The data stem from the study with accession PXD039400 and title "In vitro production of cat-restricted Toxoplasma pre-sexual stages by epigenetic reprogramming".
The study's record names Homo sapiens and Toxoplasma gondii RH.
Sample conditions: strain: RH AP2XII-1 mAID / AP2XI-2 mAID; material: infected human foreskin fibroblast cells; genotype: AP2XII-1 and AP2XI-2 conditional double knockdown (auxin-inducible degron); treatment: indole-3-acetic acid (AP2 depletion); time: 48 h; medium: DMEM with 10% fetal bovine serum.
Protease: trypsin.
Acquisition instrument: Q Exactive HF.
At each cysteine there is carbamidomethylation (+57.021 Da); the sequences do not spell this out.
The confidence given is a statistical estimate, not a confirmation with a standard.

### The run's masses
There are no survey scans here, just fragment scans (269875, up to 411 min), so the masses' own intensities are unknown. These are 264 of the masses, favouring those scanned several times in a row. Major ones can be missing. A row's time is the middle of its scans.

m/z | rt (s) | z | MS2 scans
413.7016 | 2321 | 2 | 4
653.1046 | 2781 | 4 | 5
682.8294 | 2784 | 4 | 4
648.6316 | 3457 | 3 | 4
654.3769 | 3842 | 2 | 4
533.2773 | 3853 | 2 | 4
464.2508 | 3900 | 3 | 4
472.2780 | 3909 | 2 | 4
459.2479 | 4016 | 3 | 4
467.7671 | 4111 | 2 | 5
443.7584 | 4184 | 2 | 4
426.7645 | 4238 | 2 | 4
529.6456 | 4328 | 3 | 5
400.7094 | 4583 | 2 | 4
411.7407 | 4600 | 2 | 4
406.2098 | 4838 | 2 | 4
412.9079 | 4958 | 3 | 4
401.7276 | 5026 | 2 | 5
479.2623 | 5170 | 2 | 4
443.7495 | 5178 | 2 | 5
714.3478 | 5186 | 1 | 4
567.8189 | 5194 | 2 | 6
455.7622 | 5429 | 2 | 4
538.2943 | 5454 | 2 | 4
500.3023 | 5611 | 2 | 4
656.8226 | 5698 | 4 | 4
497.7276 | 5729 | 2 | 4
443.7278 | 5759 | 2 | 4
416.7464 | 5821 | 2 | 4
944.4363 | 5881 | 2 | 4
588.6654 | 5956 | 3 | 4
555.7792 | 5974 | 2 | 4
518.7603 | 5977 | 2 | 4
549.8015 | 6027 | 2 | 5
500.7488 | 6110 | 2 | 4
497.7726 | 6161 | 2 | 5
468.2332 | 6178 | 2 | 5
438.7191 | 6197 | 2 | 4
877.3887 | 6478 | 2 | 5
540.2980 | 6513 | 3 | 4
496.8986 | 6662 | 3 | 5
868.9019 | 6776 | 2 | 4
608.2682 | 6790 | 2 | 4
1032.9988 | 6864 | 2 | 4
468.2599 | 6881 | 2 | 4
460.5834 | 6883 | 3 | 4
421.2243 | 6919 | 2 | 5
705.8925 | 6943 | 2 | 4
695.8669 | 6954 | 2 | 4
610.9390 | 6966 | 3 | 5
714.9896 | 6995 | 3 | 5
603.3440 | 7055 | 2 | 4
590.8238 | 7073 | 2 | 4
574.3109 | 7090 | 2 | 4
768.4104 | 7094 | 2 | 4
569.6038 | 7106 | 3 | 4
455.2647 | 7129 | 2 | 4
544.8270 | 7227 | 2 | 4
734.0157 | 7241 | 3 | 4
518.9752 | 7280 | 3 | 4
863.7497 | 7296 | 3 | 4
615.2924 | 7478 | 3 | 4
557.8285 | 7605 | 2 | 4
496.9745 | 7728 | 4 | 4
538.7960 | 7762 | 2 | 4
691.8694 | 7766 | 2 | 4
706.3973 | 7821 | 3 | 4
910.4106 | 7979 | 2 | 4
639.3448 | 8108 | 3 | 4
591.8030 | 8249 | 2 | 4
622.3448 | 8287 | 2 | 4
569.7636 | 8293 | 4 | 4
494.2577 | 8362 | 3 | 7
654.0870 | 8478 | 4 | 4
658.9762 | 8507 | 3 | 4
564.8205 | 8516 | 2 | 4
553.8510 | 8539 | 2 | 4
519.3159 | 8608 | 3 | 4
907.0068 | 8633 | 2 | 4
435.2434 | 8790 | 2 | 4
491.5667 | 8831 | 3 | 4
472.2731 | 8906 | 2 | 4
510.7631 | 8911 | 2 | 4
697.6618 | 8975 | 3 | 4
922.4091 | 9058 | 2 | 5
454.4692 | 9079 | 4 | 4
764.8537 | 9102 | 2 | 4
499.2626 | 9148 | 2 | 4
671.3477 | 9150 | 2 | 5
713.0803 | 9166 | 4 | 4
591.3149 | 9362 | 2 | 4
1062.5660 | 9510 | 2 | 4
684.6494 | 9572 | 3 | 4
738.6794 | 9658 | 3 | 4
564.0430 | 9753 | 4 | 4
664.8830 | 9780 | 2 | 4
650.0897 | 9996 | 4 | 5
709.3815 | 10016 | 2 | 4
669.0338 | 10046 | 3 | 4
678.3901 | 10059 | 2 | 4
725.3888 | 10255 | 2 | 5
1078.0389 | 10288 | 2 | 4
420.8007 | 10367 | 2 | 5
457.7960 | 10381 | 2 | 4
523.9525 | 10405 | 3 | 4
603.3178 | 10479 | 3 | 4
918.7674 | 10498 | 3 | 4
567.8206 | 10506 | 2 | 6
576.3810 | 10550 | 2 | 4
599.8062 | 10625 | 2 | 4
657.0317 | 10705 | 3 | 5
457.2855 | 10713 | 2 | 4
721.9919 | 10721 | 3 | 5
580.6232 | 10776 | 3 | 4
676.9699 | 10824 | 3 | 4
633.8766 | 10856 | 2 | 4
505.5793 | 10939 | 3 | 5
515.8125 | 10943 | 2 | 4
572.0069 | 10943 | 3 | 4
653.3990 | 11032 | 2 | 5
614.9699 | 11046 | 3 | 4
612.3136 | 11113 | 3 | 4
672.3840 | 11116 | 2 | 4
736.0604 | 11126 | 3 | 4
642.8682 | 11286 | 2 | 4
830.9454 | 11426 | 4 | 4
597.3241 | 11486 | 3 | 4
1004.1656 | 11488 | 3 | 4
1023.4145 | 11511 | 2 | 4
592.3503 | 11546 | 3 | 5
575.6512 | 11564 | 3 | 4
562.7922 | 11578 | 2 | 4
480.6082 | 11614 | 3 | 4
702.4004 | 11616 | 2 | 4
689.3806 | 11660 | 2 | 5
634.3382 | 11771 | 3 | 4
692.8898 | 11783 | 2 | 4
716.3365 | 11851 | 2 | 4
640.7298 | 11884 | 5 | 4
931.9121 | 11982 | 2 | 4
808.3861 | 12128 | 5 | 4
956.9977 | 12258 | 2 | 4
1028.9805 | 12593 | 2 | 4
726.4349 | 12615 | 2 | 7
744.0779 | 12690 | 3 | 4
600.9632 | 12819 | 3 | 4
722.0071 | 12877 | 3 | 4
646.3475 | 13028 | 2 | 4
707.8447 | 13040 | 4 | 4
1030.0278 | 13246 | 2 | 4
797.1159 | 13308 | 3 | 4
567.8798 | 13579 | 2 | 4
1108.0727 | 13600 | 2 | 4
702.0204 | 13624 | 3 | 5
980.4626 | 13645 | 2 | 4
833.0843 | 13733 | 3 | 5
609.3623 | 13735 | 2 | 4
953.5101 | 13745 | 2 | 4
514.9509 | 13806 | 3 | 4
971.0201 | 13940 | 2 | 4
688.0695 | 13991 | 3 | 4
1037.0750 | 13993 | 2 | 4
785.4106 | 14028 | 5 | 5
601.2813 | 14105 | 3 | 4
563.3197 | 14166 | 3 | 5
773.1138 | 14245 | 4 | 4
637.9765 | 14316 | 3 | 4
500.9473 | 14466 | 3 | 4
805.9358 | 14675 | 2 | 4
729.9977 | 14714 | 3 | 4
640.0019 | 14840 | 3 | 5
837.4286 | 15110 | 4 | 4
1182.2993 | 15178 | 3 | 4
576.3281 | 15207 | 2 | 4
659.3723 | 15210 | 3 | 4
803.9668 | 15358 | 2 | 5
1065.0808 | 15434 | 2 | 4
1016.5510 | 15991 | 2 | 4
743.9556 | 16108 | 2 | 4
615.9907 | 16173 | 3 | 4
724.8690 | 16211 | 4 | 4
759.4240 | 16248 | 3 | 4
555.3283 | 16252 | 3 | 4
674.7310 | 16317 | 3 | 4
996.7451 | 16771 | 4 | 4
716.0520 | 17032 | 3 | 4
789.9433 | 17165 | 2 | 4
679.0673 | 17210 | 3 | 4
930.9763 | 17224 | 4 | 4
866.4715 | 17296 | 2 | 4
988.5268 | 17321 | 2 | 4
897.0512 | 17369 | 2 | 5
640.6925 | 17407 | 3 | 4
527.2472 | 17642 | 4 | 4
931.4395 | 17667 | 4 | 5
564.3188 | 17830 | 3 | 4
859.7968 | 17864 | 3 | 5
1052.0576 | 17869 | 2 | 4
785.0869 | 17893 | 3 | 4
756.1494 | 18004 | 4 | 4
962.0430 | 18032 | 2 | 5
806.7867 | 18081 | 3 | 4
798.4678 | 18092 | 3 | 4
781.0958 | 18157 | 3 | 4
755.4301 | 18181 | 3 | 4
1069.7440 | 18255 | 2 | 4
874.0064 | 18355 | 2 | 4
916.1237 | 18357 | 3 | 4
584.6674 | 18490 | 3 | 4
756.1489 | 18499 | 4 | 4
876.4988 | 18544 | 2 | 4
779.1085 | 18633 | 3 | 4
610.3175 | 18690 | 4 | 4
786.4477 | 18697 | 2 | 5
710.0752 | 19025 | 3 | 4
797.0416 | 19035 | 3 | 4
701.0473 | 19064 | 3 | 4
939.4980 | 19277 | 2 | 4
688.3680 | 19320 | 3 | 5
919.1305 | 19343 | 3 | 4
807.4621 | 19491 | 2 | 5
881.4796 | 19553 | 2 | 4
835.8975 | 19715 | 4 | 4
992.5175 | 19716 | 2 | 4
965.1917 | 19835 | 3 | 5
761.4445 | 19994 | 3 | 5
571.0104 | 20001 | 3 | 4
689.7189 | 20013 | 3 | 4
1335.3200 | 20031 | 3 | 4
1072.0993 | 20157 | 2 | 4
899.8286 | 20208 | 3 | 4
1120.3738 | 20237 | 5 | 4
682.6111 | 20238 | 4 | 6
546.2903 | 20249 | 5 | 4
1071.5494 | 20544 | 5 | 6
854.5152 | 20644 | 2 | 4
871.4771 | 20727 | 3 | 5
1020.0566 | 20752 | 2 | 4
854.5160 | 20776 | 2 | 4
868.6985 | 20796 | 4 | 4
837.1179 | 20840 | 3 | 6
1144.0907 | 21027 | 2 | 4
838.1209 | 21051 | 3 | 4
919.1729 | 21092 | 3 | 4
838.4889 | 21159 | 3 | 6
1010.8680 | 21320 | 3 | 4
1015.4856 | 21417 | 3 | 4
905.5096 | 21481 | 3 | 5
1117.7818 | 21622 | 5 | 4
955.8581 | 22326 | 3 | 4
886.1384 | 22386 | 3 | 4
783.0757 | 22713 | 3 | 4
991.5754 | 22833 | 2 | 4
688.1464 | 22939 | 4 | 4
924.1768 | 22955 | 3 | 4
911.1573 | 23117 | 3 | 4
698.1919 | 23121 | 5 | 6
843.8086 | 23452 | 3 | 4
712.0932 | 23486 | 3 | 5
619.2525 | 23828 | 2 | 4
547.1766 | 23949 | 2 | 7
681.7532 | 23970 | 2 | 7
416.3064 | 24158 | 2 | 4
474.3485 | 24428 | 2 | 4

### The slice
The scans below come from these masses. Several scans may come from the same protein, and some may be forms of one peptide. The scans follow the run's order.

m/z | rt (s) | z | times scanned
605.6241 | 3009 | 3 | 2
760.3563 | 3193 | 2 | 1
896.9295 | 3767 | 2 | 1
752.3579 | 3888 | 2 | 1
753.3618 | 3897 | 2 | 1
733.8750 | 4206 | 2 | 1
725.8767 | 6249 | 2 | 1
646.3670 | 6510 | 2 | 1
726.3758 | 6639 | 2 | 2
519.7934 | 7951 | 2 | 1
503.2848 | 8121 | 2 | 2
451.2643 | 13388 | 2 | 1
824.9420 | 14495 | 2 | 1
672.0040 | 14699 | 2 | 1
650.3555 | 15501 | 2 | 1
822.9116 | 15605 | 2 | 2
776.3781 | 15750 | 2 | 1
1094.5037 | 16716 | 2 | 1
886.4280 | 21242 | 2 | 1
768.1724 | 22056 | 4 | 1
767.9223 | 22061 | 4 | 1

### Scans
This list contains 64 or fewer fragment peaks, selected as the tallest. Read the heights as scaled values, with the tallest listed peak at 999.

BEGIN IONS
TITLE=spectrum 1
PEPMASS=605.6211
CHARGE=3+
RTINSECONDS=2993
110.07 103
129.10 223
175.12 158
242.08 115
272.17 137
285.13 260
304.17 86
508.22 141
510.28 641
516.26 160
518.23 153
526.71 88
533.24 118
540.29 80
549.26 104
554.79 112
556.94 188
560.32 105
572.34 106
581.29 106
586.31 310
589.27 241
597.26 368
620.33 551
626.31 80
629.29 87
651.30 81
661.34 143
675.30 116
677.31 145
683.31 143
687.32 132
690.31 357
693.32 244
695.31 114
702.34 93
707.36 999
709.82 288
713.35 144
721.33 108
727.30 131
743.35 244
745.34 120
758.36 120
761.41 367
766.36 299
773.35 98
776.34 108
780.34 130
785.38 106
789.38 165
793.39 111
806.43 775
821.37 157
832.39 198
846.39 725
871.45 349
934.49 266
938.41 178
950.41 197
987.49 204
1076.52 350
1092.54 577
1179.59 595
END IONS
Putative peptide: DSGFSAASGTQVSPNHPR
Reliability: confident, 99%
Protein: MMS19 nucleotide excision repair protein (TGVEG_222230, V4Z801, Toxoplasma gondii)
Fragment ions: 110.07 Imm-H, 175.12 y1, 242.08 b3-H2O, 272.17 y2, 581.29 y11-H2O 2+, 620.33 y5, 661.34 y13 2+, 707.36 y6, 806.43 y7, 934.49 y8, 1179.59 y11

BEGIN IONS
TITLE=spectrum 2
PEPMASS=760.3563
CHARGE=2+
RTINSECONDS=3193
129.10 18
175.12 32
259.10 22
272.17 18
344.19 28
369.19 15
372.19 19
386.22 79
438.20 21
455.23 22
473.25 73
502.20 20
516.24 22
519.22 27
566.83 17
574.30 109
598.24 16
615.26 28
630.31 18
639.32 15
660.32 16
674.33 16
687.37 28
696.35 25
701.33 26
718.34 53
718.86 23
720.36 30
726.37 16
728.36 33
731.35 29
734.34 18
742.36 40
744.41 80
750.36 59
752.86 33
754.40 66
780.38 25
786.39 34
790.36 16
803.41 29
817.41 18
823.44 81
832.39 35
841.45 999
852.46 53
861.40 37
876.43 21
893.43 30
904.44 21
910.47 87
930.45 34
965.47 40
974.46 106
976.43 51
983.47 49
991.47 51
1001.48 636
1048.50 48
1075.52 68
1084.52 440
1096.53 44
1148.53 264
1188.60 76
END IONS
Putative peptide: GSNIM[+15.9949]CPGLTSPGGR
Reliability: confident, 99%
Protein: Cell cycle regulator protein (BN1205_052170, B9PYL7, Toxoplasma gondii)
Fragment ions: 175.12 y1, 259.10 b3, 344.19 y7 2+, 369.19 y4-NH3, 372.19 b4, 386.22 y4, 455.23 b5-CH4SO, 473.25 y5, 502.20 b5-NH3, 519.22 b5, 574.30 y6, 687.37 y7, 728.36 parent-CH4SO 2+, 744.41 y8, 823.44 y9-H2O, 841.45 y9, 983.47 b10-CH4SO, 1001.48 y10, 1084.52 y11-CH4SO, 1148.53 y11

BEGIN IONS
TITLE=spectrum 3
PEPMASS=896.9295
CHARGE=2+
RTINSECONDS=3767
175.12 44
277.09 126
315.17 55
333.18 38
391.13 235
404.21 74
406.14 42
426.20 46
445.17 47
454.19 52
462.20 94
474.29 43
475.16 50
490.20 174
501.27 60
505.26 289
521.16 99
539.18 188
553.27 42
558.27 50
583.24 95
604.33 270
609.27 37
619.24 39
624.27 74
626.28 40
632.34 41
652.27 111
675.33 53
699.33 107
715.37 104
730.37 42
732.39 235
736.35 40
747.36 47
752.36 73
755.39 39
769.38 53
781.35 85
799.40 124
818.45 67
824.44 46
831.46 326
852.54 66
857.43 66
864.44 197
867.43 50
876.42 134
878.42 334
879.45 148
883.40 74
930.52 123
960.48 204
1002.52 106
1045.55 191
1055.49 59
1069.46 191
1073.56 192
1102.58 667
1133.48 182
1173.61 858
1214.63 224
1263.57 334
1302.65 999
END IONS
Putative peptide: M[+15.9949]ENVEAGDVVQVTAEGK as its M+1 isotope
Reliability: confident, 99%
Protein: Cell cycle regulator protein (BN1205_052170, B9PYL7, Toxoplasma gondii)
Fragment ions: 277.09 b2, 315.17 y3-H2O, 333.18 y3, 391.13 b3, 404.21 y4, 426.20 b4-CH4SO, 462.20 a4, 490.20 b4, 505.26 y5, 604.33 y6, 619.24 b5, 715.37 y7-NH3, 732.39 y7, 831.46 y8, 930.52 y9, 1045.55 y10, 1102.58 y11, 1173.61 y12, 1302.65 y13

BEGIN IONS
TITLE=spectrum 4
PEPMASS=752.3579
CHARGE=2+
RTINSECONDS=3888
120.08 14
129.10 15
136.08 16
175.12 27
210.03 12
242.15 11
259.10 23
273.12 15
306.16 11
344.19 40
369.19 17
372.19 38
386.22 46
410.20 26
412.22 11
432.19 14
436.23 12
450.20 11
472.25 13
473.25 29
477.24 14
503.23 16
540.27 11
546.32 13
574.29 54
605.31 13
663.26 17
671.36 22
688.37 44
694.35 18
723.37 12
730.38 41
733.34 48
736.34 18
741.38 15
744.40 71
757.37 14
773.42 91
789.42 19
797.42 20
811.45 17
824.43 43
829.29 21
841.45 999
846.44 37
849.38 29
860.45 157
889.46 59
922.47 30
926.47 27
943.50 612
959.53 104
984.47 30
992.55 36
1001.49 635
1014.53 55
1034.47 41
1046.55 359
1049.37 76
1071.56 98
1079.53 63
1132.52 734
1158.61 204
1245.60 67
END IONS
Against scan 2, the neutral mass is about 16.00 Da lighter. Shared peaks include scan 2's y1, y4, y5, y6, y7 2+, y8, y9 and y10. Shifted by that mass: that scan's b5 to 503.23, y11 to 1132.52.
Putative peptide: GSNIMCPGLTSPGGR
Reliability: confident, 99%
Protein: Cell cycle regulator protein (BN1205_052170, B9PYL7, Toxoplasma gondii)
Fragment ions: 175.12 y1, 259.10 b3, 344.19 y7 2+, 369.19 y4-NH3, 372.19 b4, 386.22 y4, 412.22 y9-H2O 2+, 473.25 y5, 503.23 b5, 574.29 y6, 663.26 b6, 744.40 y8, 824.43 y9-NH3, 841.45 y9, 984.47 y10-NH3, 1001.49 y10, 1132.52 y11

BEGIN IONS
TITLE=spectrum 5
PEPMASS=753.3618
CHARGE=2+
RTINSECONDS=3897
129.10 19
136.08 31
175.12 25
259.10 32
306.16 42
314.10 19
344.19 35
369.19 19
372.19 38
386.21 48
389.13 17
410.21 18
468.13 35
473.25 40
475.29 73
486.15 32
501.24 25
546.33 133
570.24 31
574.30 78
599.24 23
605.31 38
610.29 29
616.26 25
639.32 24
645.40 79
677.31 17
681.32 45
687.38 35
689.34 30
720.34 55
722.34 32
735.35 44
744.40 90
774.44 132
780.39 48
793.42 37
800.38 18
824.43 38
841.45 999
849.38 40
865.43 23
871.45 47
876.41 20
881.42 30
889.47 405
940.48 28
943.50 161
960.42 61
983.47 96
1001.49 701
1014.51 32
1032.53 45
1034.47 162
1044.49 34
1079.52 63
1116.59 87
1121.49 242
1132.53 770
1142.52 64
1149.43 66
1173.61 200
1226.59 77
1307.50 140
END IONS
Putative peptide: GSNIMCPGLTSPGGR as its M+2 isotope
Reliability: confident, 99%
Protein: Cell cycle regulator protein (BN1205_052170, B9PYL7, Toxoplasma gondii)
Fragment ions: 175.12 y1, 259.10 b3, 344.19 y7 2+, 369.19 y4-NH3, 372.19 b4, 386.21 y4, 389.13 internal-MCP, 473.25 y5, 501.24 y10 2+, 574.30 y6, 687.38 y7, 744.40 y8, 824.43 y9-NH3, 841.45 y9, 983.47 y10-H2O, 1001.49 y10, 1132.53 y11

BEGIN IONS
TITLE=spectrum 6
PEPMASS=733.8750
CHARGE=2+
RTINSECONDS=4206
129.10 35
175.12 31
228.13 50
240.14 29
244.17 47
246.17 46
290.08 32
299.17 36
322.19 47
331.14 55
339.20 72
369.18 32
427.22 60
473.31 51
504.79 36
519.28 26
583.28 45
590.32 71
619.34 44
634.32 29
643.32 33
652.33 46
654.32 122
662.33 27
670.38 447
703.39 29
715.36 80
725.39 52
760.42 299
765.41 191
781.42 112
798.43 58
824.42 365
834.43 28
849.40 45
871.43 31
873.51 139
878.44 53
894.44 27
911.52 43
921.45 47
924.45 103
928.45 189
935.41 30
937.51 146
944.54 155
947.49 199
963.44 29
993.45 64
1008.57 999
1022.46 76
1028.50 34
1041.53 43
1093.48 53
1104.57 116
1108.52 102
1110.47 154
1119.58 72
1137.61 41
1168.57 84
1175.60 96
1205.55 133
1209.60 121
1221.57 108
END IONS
Putative peptide: LNACAIGIATM[+15.9949]STK
Reliability: probable, 90%
Protein: Cell cycle regulator protein (BN1205_052170, B9PYL7, Toxoplasma gondii)
Fragment ions: 129.10 y1-H2O, 228.13 b2, 299.17 b3, 519.28 y5-CH4SO, 583.28 y5, 590.32 y6-CH4SO, 643.32 b6, 654.32 y6, 760.42 y8-CH4SO, 824.42 y8, 873.51 y9-CH4SO, 937.51 y9, 1168.57 y11
Further peaks fit a co-eluting peptide: VACEPLQPSELPK [z=2] - 244.17 y2, 331.14 b3, 670.38 y6, 1008.57 y9, 1137.61 y10

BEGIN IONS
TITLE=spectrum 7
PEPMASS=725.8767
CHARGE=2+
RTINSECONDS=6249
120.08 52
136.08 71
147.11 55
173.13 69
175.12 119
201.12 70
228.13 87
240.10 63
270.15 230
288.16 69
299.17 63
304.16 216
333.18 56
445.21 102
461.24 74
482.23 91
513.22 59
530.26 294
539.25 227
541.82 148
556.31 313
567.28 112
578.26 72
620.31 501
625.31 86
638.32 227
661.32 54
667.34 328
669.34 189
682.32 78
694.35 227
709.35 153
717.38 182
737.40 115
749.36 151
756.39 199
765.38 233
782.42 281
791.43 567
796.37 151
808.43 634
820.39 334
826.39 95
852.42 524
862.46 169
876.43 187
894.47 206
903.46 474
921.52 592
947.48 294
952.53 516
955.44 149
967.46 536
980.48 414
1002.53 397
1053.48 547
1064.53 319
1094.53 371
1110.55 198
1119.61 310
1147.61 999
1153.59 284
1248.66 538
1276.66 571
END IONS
Compared with scan 6, this peptide measures about 16.00 Da lighter. Shared peaks include scan 6's b2 and b3. Moved by the same mass: scan 6's y5 to 567.28, y6 to 638.32, y8 to 808.43, y9 to 921.52.
Putative peptide: LNACAIGIATMSTK
Reliability: confident, 99%
Protein: Cell cycle regulator protein (BN1205_052170, B9PYL7, Toxoplasma gondii)
Fragment ions: 147.11 y1, 228.13 b2, 299.17 b3, 567.28 y5, 620.31 y6-H2O, 625.31 b6-H2O, 638.32 y6, 669.34 y13 2+, 808.43 y8, 921.52 y9

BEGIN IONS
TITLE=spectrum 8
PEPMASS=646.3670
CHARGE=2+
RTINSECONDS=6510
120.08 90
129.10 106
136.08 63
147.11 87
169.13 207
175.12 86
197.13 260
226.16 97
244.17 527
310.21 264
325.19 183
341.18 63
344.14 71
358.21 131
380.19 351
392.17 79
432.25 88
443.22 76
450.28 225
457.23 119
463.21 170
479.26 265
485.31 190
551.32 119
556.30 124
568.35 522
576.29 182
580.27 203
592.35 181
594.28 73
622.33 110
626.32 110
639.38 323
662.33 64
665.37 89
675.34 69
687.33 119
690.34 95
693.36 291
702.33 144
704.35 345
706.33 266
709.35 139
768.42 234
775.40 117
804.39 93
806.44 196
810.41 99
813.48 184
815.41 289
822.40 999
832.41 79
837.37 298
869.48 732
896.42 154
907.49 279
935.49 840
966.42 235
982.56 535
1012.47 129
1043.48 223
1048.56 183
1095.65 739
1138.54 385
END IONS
Putative peptide: LEHVIDDIIPK
Reliability: confident, 99%
Protein: Cell cycle regulator protein (BN1205_052170, B9PYL7, Toxoplasma gondii)
Fragment ions: 129.10 y1-H2O, 147.11 y1, 226.16 y2-H2O, 244.17 y2, 344.14 internal-IDD, 380.19 b3, 443.22 internal-VIDD, 457.23 internal-IDDI, 479.26 b4, 592.35 b5, 804.39 b7-H2O, 813.48 y7, 822.40 b7, 907.49 a8, 935.49 b8
Further peaks fit a co-eluting peptide: TDLEKDIISDTSGDFRK [z=3] - 450.28 y3, 622.33 y5, 702.33 b6, 810.41 y7, 1012.47 y9

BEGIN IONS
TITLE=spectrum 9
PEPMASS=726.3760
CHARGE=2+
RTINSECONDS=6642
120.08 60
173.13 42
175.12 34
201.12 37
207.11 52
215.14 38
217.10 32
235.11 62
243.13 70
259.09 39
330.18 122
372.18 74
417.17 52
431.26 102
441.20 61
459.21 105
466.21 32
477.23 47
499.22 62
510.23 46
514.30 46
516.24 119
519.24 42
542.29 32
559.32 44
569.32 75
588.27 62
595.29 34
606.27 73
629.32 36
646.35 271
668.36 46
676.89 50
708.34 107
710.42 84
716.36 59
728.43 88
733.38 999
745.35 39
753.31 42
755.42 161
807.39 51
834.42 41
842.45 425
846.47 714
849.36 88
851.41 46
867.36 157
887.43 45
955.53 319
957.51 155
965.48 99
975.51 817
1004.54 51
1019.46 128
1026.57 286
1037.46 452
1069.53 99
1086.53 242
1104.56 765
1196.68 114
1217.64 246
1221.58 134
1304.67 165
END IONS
Putative peptide: FSLEEISSQNVAK
Reliability: confident, 99%
Protein: Cell cycle regulator protein (BN1205_052170, B9PYL7, Toxoplasma gondii)
Fragment ions: 120.08 Imm-F, 201.12 y2-NH3, 207.11 a2, 215.14 internal-LE-CO, 217.10 b2-H2O, 235.11 b2, 243.13 internal-LE, 259.09 internal-EE, 330.18 b3-H2O, 372.18 internal-LEE, 417.17 internal-SSQN, 431.26 y4, 459.21 internal-SLEE, 477.23 b4, 542.29 y5-NH3, 559.32 y5, 588.27 b5-H2O, 606.27 b5, 629.32 y6-NH3, 646.35 y6, 716.36 y7-NH3, 733.38 y7, 846.47 y8, 957.51 y9-H2O, 975.51 y9, 1086.53 y10-H2O, 1104.56 y10, 1217.64 y11, 1304.67 y12
Further peaks fit a co-eluting peptide: EAAGHASENLGLALSSVHSAVR [z=3] - 175.12 y1, 466.21 b5, 753.31 b8, 755.42 y7, 842.45 y8, 867.36 b9, 955.53 y9, 1026.57 y10, 1037.46 b11, 1196.68 y12, 1221.58 b13

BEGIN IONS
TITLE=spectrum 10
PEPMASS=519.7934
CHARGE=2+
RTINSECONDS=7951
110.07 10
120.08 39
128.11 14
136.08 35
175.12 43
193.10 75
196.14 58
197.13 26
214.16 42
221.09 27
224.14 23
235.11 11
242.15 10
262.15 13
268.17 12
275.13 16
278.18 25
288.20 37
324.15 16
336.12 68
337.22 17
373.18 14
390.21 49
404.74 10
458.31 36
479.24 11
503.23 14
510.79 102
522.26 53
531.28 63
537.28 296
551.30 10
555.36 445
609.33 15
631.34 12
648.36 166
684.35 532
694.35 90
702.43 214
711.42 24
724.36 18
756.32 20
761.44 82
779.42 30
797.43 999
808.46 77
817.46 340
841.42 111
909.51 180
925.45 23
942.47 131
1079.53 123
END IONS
Putative peptide: QILFFQSR
Reliability: confident, 99%
Protein: Cell cycle regulator protein (BN1205_052170, B9PYL7, Toxoplasma gondii)
Fragment ions: 120.08 Imm-F, 175.12 y1, 214.16 a2, 224.14 b2-H2O, 242.15 b2, 262.15 y2, 337.22 b3-H2O, 373.18 y3-NH3, 390.21 y3, 510.79 parent-H2O 2+, 537.28 y4, 684.35 y5, 779.42 y6-H2O, 797.43 y6
Further peaks fit a co-eluting peptide: GYDFPAVLR [z=2] - 221.09 b2, 288.20 y2, 336.12 b3, 458.31 y4, 555.36 y5, 702.43 y6, 817.46 y7

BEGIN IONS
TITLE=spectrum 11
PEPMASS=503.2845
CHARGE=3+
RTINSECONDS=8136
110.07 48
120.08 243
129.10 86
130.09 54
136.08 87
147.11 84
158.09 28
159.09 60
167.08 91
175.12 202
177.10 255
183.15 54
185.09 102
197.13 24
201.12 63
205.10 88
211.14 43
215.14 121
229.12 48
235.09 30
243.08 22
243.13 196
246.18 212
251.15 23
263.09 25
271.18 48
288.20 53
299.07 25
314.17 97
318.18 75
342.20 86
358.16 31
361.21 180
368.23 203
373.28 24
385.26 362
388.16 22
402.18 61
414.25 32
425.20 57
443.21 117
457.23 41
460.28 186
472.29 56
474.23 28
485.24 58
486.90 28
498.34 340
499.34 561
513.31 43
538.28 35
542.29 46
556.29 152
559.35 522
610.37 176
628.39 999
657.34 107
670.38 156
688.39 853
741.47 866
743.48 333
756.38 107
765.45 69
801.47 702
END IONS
Putative peptide: none found
Some peaks fit a peptide that may have been co-isolated: GFLEVVDVK [z=2] - 147.11 y1, 205.10 b2, 246.18 y2, 318.18 b3, 361.21 y3, 460.28 y4, 559.35 y5, 688.39 y6, 801.47 y7

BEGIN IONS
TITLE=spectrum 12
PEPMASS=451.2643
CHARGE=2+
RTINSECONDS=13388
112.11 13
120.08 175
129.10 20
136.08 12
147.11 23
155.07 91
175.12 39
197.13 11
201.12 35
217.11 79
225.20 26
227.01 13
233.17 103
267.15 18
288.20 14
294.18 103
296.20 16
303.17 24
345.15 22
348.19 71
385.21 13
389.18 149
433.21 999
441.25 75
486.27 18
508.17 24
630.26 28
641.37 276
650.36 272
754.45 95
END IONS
Putative peptide: FLSLFFK
Reliability: confident, 99%
Protein: Calcium homeostasis modulator protein 2 (CALHM2, Q9HA72, Homo sapiens)
Fragment ions: 120.08 Imm-F, 129.10 y1-H2O, 147.11 y1, 233.17 a2, 294.18 y2, 348.19 b3, 441.25 y3, 641.37 y5, 754.45 y6

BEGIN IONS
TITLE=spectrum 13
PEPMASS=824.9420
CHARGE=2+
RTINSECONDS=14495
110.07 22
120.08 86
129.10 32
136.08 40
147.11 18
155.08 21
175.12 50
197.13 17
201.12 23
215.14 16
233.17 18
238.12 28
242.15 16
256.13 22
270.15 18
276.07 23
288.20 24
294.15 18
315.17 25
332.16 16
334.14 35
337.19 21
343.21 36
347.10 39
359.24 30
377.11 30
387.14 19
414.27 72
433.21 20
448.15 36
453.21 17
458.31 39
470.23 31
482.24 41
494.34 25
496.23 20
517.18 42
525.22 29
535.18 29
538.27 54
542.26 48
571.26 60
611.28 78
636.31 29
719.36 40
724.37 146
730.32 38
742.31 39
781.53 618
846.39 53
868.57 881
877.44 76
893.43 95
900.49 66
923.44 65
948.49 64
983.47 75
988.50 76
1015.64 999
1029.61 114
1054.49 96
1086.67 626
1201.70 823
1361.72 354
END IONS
Putative peptide: VSTCDAFSPLIVALR
Reliability: confident, 99%
Protein: MMS19 nucleotide excision repair protein (TGVEG_222230, V4Z801, Toxoplasma gondii)
Fragment ions: 120.08 Imm-F, 175.12 y1, 270.15 b3-H2O, 276.07 internal-CD, 288.20 y2, 334.14 internal-DAF, 347.10 internal-CDA, 359.24 y3, 377.11 internal-TCD, 448.15 internal-TCDA, 458.31 y4, 494.34 internal-PLIVA, 781.53 y7, 868.57 y8, 1015.64 y9, 1086.67 y10, 1201.70 y11, 1361.72 y12

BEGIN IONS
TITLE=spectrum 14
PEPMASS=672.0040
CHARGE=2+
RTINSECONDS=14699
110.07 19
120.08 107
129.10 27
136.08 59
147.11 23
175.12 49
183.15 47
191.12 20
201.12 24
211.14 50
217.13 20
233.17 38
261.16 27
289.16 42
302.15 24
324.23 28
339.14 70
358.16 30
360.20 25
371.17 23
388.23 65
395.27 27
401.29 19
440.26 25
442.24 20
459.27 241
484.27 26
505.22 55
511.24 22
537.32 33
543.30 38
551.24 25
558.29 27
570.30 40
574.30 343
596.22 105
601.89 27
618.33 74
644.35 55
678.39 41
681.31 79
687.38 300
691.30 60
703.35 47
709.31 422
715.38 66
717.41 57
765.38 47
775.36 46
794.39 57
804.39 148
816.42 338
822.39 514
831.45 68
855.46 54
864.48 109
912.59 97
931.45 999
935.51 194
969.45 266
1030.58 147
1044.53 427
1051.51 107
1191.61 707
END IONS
Putative peptide: not identified
Some peaks fit a peptide that may have been co-isolated: NHSPCIIFLDELDAVGGR [z=3] - 175.12 y1, 289.16 y3, 339.14 b3, 388.23 y4, 459.27 y5, 574.30 y6, 596.22 b5, 687.38 y7, 709.31 b6, 816.42 y8, 822.39 b7, 931.45 y9, 1044.53 y10

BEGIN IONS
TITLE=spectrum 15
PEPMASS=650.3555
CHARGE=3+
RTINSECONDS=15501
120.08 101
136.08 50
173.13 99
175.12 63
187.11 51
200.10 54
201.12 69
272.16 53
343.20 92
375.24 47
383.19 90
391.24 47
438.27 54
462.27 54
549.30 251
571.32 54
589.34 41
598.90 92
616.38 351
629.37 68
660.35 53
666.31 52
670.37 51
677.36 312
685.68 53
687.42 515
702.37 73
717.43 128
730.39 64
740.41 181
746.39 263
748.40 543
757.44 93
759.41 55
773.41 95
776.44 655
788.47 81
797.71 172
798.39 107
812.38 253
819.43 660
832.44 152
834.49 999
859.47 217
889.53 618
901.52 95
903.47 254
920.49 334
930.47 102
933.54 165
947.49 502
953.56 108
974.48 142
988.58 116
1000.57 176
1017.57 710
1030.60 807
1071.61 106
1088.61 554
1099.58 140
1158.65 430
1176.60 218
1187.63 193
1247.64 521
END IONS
Putative peptide: SIAALFVASAAQAAQSSSLR
Reliability: confident, 99%
Protein: MMS19 nucleotide excision repair protein (TGVEG_222230, V4Z801, Toxoplasma gondii)
Fragment ions: 120.08 Imm-F, 173.13 a2, 175.12 y1, 201.12 b2, 272.16 b3, 343.20 b4, 375.24 y3, 438.27 b5-H2O, 462.27 y4, 549.30 y5, 677.36 y6, 730.39 y7-H2O, 748.40 y7, 819.43 y8, 930.47 y9-NH3, 947.49 y9, 1176.60 y12, 1247.64 y13

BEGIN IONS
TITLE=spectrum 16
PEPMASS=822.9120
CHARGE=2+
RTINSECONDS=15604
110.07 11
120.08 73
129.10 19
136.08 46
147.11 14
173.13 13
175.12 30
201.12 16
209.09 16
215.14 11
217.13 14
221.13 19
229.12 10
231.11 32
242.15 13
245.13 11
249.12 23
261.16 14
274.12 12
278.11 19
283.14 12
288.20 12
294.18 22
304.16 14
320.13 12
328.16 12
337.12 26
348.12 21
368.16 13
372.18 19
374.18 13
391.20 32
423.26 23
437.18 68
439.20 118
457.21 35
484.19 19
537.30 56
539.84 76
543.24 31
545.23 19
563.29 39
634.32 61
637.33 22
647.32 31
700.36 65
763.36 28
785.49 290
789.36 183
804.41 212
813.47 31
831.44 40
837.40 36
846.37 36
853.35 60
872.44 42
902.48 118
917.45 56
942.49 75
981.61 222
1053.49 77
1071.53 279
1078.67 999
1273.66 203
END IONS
Putative peptide: EPFTVEELYNYIK
Reliability: confident, 99%
Protein: Uncharacterized protein (BN1205_108060, A0A0F7V6A1, Toxoplasma gondii)
Fragment ions: 120.08 Imm-F, 129.10 y1-H2O, 136.08 Imm-Y, 147.11 y1, 209.09 b2-H2O, 374.18 b3, 423.26 y3, 457.21 b4-H2O, 537.30 y4, 700.36 y5, 813.47 y6, 942.49 y7, 1071.53 y8

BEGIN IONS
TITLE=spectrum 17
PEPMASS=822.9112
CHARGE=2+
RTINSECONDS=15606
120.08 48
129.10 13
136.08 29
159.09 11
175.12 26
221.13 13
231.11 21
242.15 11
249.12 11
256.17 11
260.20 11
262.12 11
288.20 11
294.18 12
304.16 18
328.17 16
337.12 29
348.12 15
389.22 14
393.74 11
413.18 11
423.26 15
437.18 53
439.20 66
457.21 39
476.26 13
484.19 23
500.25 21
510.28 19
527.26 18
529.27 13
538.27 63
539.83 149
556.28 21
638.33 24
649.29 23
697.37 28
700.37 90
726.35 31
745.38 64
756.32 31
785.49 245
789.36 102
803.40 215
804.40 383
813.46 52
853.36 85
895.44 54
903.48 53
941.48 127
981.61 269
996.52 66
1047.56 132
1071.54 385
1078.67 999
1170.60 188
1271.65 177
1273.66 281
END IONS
The same precursor as scan 16 and at about the same time. The peaks in common include that scan's y3, y5, y6 and y8.
Putative peptide: EPFTVEELYNYIK
Reliability: confident, 99%
Protein: Uncharacterized protein (BN1205_108060, A0A0F7V6A1, Toxoplasma gondii)
Fragment ions: 120.08 Imm-F, 129.10 y1-H2O, 136.08 Imm-Y, 260.20 y2, 423.26 y3, 457.21 b4-H2O, 527.26 y8-H2O 2+, 556.28 b5-H2O, 700.37 y5, 813.46 y6, 1071.54 y8, 1170.60 y9, 1271.65 y10

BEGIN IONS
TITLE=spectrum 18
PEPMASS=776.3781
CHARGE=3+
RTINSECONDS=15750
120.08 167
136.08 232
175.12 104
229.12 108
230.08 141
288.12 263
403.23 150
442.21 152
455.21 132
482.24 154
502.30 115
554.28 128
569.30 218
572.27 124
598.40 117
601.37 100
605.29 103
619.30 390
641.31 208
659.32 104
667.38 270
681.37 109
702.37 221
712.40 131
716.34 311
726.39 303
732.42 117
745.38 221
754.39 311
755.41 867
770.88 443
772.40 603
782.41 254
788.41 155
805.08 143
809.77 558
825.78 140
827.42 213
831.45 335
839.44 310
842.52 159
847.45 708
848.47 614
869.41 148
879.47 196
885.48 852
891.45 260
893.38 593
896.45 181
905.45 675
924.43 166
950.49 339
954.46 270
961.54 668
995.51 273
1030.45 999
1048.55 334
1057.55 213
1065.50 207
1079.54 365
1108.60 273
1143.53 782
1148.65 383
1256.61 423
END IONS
Putative peptide: AATCLPVEEVLLHGIDDACSR as its M+1 isotope
Reliability: probable, 90%
Protein: MMS19 nucleotide excision repair protein (TGVEG_222230, V4Z801, Toxoplasma gondii)
Fragment ions: 175.12 y1, 455.21 internal-PVEE, 554.28 internal-PVEEV, 572.27 y10 2+, 893.38 y8, 896.45 y16-H2O 2+, 905.45 y16 2+, 1030.45 y9, 1143.53 y10, 1256.61 y11

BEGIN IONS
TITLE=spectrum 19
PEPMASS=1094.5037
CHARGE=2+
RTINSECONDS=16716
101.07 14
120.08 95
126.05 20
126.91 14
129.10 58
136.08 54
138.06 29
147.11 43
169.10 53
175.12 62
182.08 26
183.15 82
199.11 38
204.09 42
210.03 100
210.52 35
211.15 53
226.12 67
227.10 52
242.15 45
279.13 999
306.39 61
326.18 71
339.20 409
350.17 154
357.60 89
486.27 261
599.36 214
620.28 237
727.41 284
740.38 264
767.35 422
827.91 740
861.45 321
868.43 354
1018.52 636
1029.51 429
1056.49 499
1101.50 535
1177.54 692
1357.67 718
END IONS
Putative peptide: not identified

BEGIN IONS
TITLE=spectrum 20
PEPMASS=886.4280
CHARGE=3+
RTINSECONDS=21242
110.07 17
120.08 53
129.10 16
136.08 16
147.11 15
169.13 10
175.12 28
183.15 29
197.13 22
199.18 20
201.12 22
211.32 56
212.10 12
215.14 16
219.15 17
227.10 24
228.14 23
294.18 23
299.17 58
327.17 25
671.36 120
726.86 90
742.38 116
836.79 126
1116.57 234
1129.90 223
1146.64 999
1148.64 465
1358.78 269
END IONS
Putative peptide: KKVTNIISFDDEEDEQNSGDVFK
Reliability: possible, 60%
Protein: Sorting nexin-29 (SNX29, Q8TEQ0, Homo sapiens), if the peptide is right
Fragment ions: 120.08 Imm-F, 129.10 b2 2+, 147.11 y1, 197.13 y3 2+, 294.18 y2

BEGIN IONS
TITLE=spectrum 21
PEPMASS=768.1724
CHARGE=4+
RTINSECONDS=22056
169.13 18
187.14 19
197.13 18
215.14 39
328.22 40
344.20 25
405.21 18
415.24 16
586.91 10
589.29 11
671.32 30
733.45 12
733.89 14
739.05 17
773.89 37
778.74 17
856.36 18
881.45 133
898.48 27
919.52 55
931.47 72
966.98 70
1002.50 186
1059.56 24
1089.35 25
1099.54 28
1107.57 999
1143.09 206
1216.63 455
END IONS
Putative peptide: TLLLPVFAPLAAVSEGRPVFHVFSDTER as its M+1 isotope
Reliability: probable, 90%
Protein: MMS19 nucleotide excision repair protein (TGVEG_222230, V4Z801, Toxoplasma gondii)
Fragment ions: 187.14 a2, 197.13 b2-H2O, 215.14 b2, 328.22 b3, 344.20 internal-PVF, 405.21 y3, 415.24 internal-PVFA, 773.89 y13 2+, 931.47 y16 2+, 966.98 y17 2+, 1002.50 y18 2+, 1107.57 y20 2+, 1143.09 y21 2+, 1216.63 y22 2+

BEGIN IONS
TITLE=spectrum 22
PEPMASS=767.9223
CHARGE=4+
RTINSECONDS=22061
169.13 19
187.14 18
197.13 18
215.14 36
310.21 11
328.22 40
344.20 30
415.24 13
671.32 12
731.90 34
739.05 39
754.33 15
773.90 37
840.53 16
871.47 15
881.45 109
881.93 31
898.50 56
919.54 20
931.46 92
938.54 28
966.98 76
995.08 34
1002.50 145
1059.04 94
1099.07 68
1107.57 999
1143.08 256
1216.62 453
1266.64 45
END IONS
Putative peptide: TLLLPVFAPLAAVSEGRPVFHVFSDTER
Reliability: probable, 90%
Protein: MMS19 nucleotide excision repair protein (TGVEG_222230, V4Z801, Toxoplasma gondii)
Fragment ions: 187.14 a2, 197.13 b2-H2O, 215.14 b2, 310.21 b3-H2O, 328.22 b3, 344.20 internal-PVF, 415.24 internal-PVFA, 754.33 y6, 773.90 y13 2+, 881.93 y15 2+, 931.46 y16 2+, 966.98 y17 2+, 1002.50 y18 2+, 1059.04 y19 2+, 1099.07 y20-NH3 2+, 1107.57 y20 2+, 1143.08 y21 2+, 1216.62 y22 2+

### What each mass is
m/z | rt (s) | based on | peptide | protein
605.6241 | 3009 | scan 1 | DSGFSAASGTQVSPNHPR | MMS19 nucleotide excision repair protein (V4Z801)
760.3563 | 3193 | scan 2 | GSNIM[+15.9949]CPGLTSPGGR | Cell cycle regulator protein (B9PYL7)
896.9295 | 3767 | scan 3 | M[+15.9949]ENVEAGDVVQVTAEGK as its M+1 isotope | Cell cycle regulator protein (B9PYL7)
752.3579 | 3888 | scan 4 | GSNIMCPGLTSPGGR | Cell cycle regulator protein (B9PYL7)
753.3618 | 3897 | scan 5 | GSNIMCPGLTSPGGR as its M+2 isotope | Cell cycle regulator protein (B9PYL7)
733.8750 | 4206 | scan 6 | LNACAIGIATM[+15.9949]STK | Cell cycle regulator protein (B9PYL7)
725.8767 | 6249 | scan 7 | LNACAIGIATMSTK | Cell cycle regulator protein (B9PYL7)
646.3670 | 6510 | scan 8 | LEHVIDDIIPK | Cell cycle regulator protein (B9PYL7)
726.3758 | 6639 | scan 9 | FSLEEISSQNVAK | Cell cycle regulator protein (B9PYL7)
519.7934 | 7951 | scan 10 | QILFFQSR | Cell cycle regulator protein (B9PYL7)
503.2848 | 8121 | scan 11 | unassigned | -
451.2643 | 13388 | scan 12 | FLSLFFK | CALHM2
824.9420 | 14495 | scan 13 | VSTCDAFSPLIVALR | MMS19 nucleotide excision repair protein (V4Z801)
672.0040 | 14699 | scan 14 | unassigned | -
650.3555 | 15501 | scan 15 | SIAALFVASAAQAAQSSSLR | MMS19 nucleotide excision repair protein (V4Z801)
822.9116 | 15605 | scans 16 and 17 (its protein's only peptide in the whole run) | EPFTVEELYNYIK | Uncharacterized protein (A0A0F7V6A1) (rests on one peptide)
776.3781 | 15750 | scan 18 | AATCLPVEEVLLHGIDDACSR as its M+1 isotope | MMS19 nucleotide excision repair protein (V4Z801)
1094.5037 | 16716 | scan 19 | unassigned | -
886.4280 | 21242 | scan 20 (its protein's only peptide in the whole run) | KKVTNIISFDDEEDEQNSGDVFK (uncertain) | SNX29, if the peptide is right (rests on one peptide)
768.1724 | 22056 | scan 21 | TLLLPVFAPLAAVSEGRPVFHVFSDTER as its M+1 isotope | MMS19 nucleotide excision repair protein (V4Z801)
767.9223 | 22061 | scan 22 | TLLLPVFAPLAAVSEGRPVFHVFSDTER | MMS19 nucleotide excision repair protein (V4Z801)

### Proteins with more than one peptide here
- Scans 1, 13, 15, 18, 21 and 22: 5 peptides of MMS19 nucleotide excision repair protein (TGVEG_222230, V4Z801, Toxoplasma gondii). These scans cover residues 1417-1436, 1544-1558, 1799-1826, 1852-1869 and 2084-2104 of its 2495 residues.
- Scans 2, 3, 4, 5, 6, 7, 8, 9 and 10: 6 peptides of Cell cycle regulator protein (BN1205_052170, B9PYL7, Toxoplasma gondii). These scans cover residues 5-17, 35-45, 66-73 and 107-152 of its 180 residues.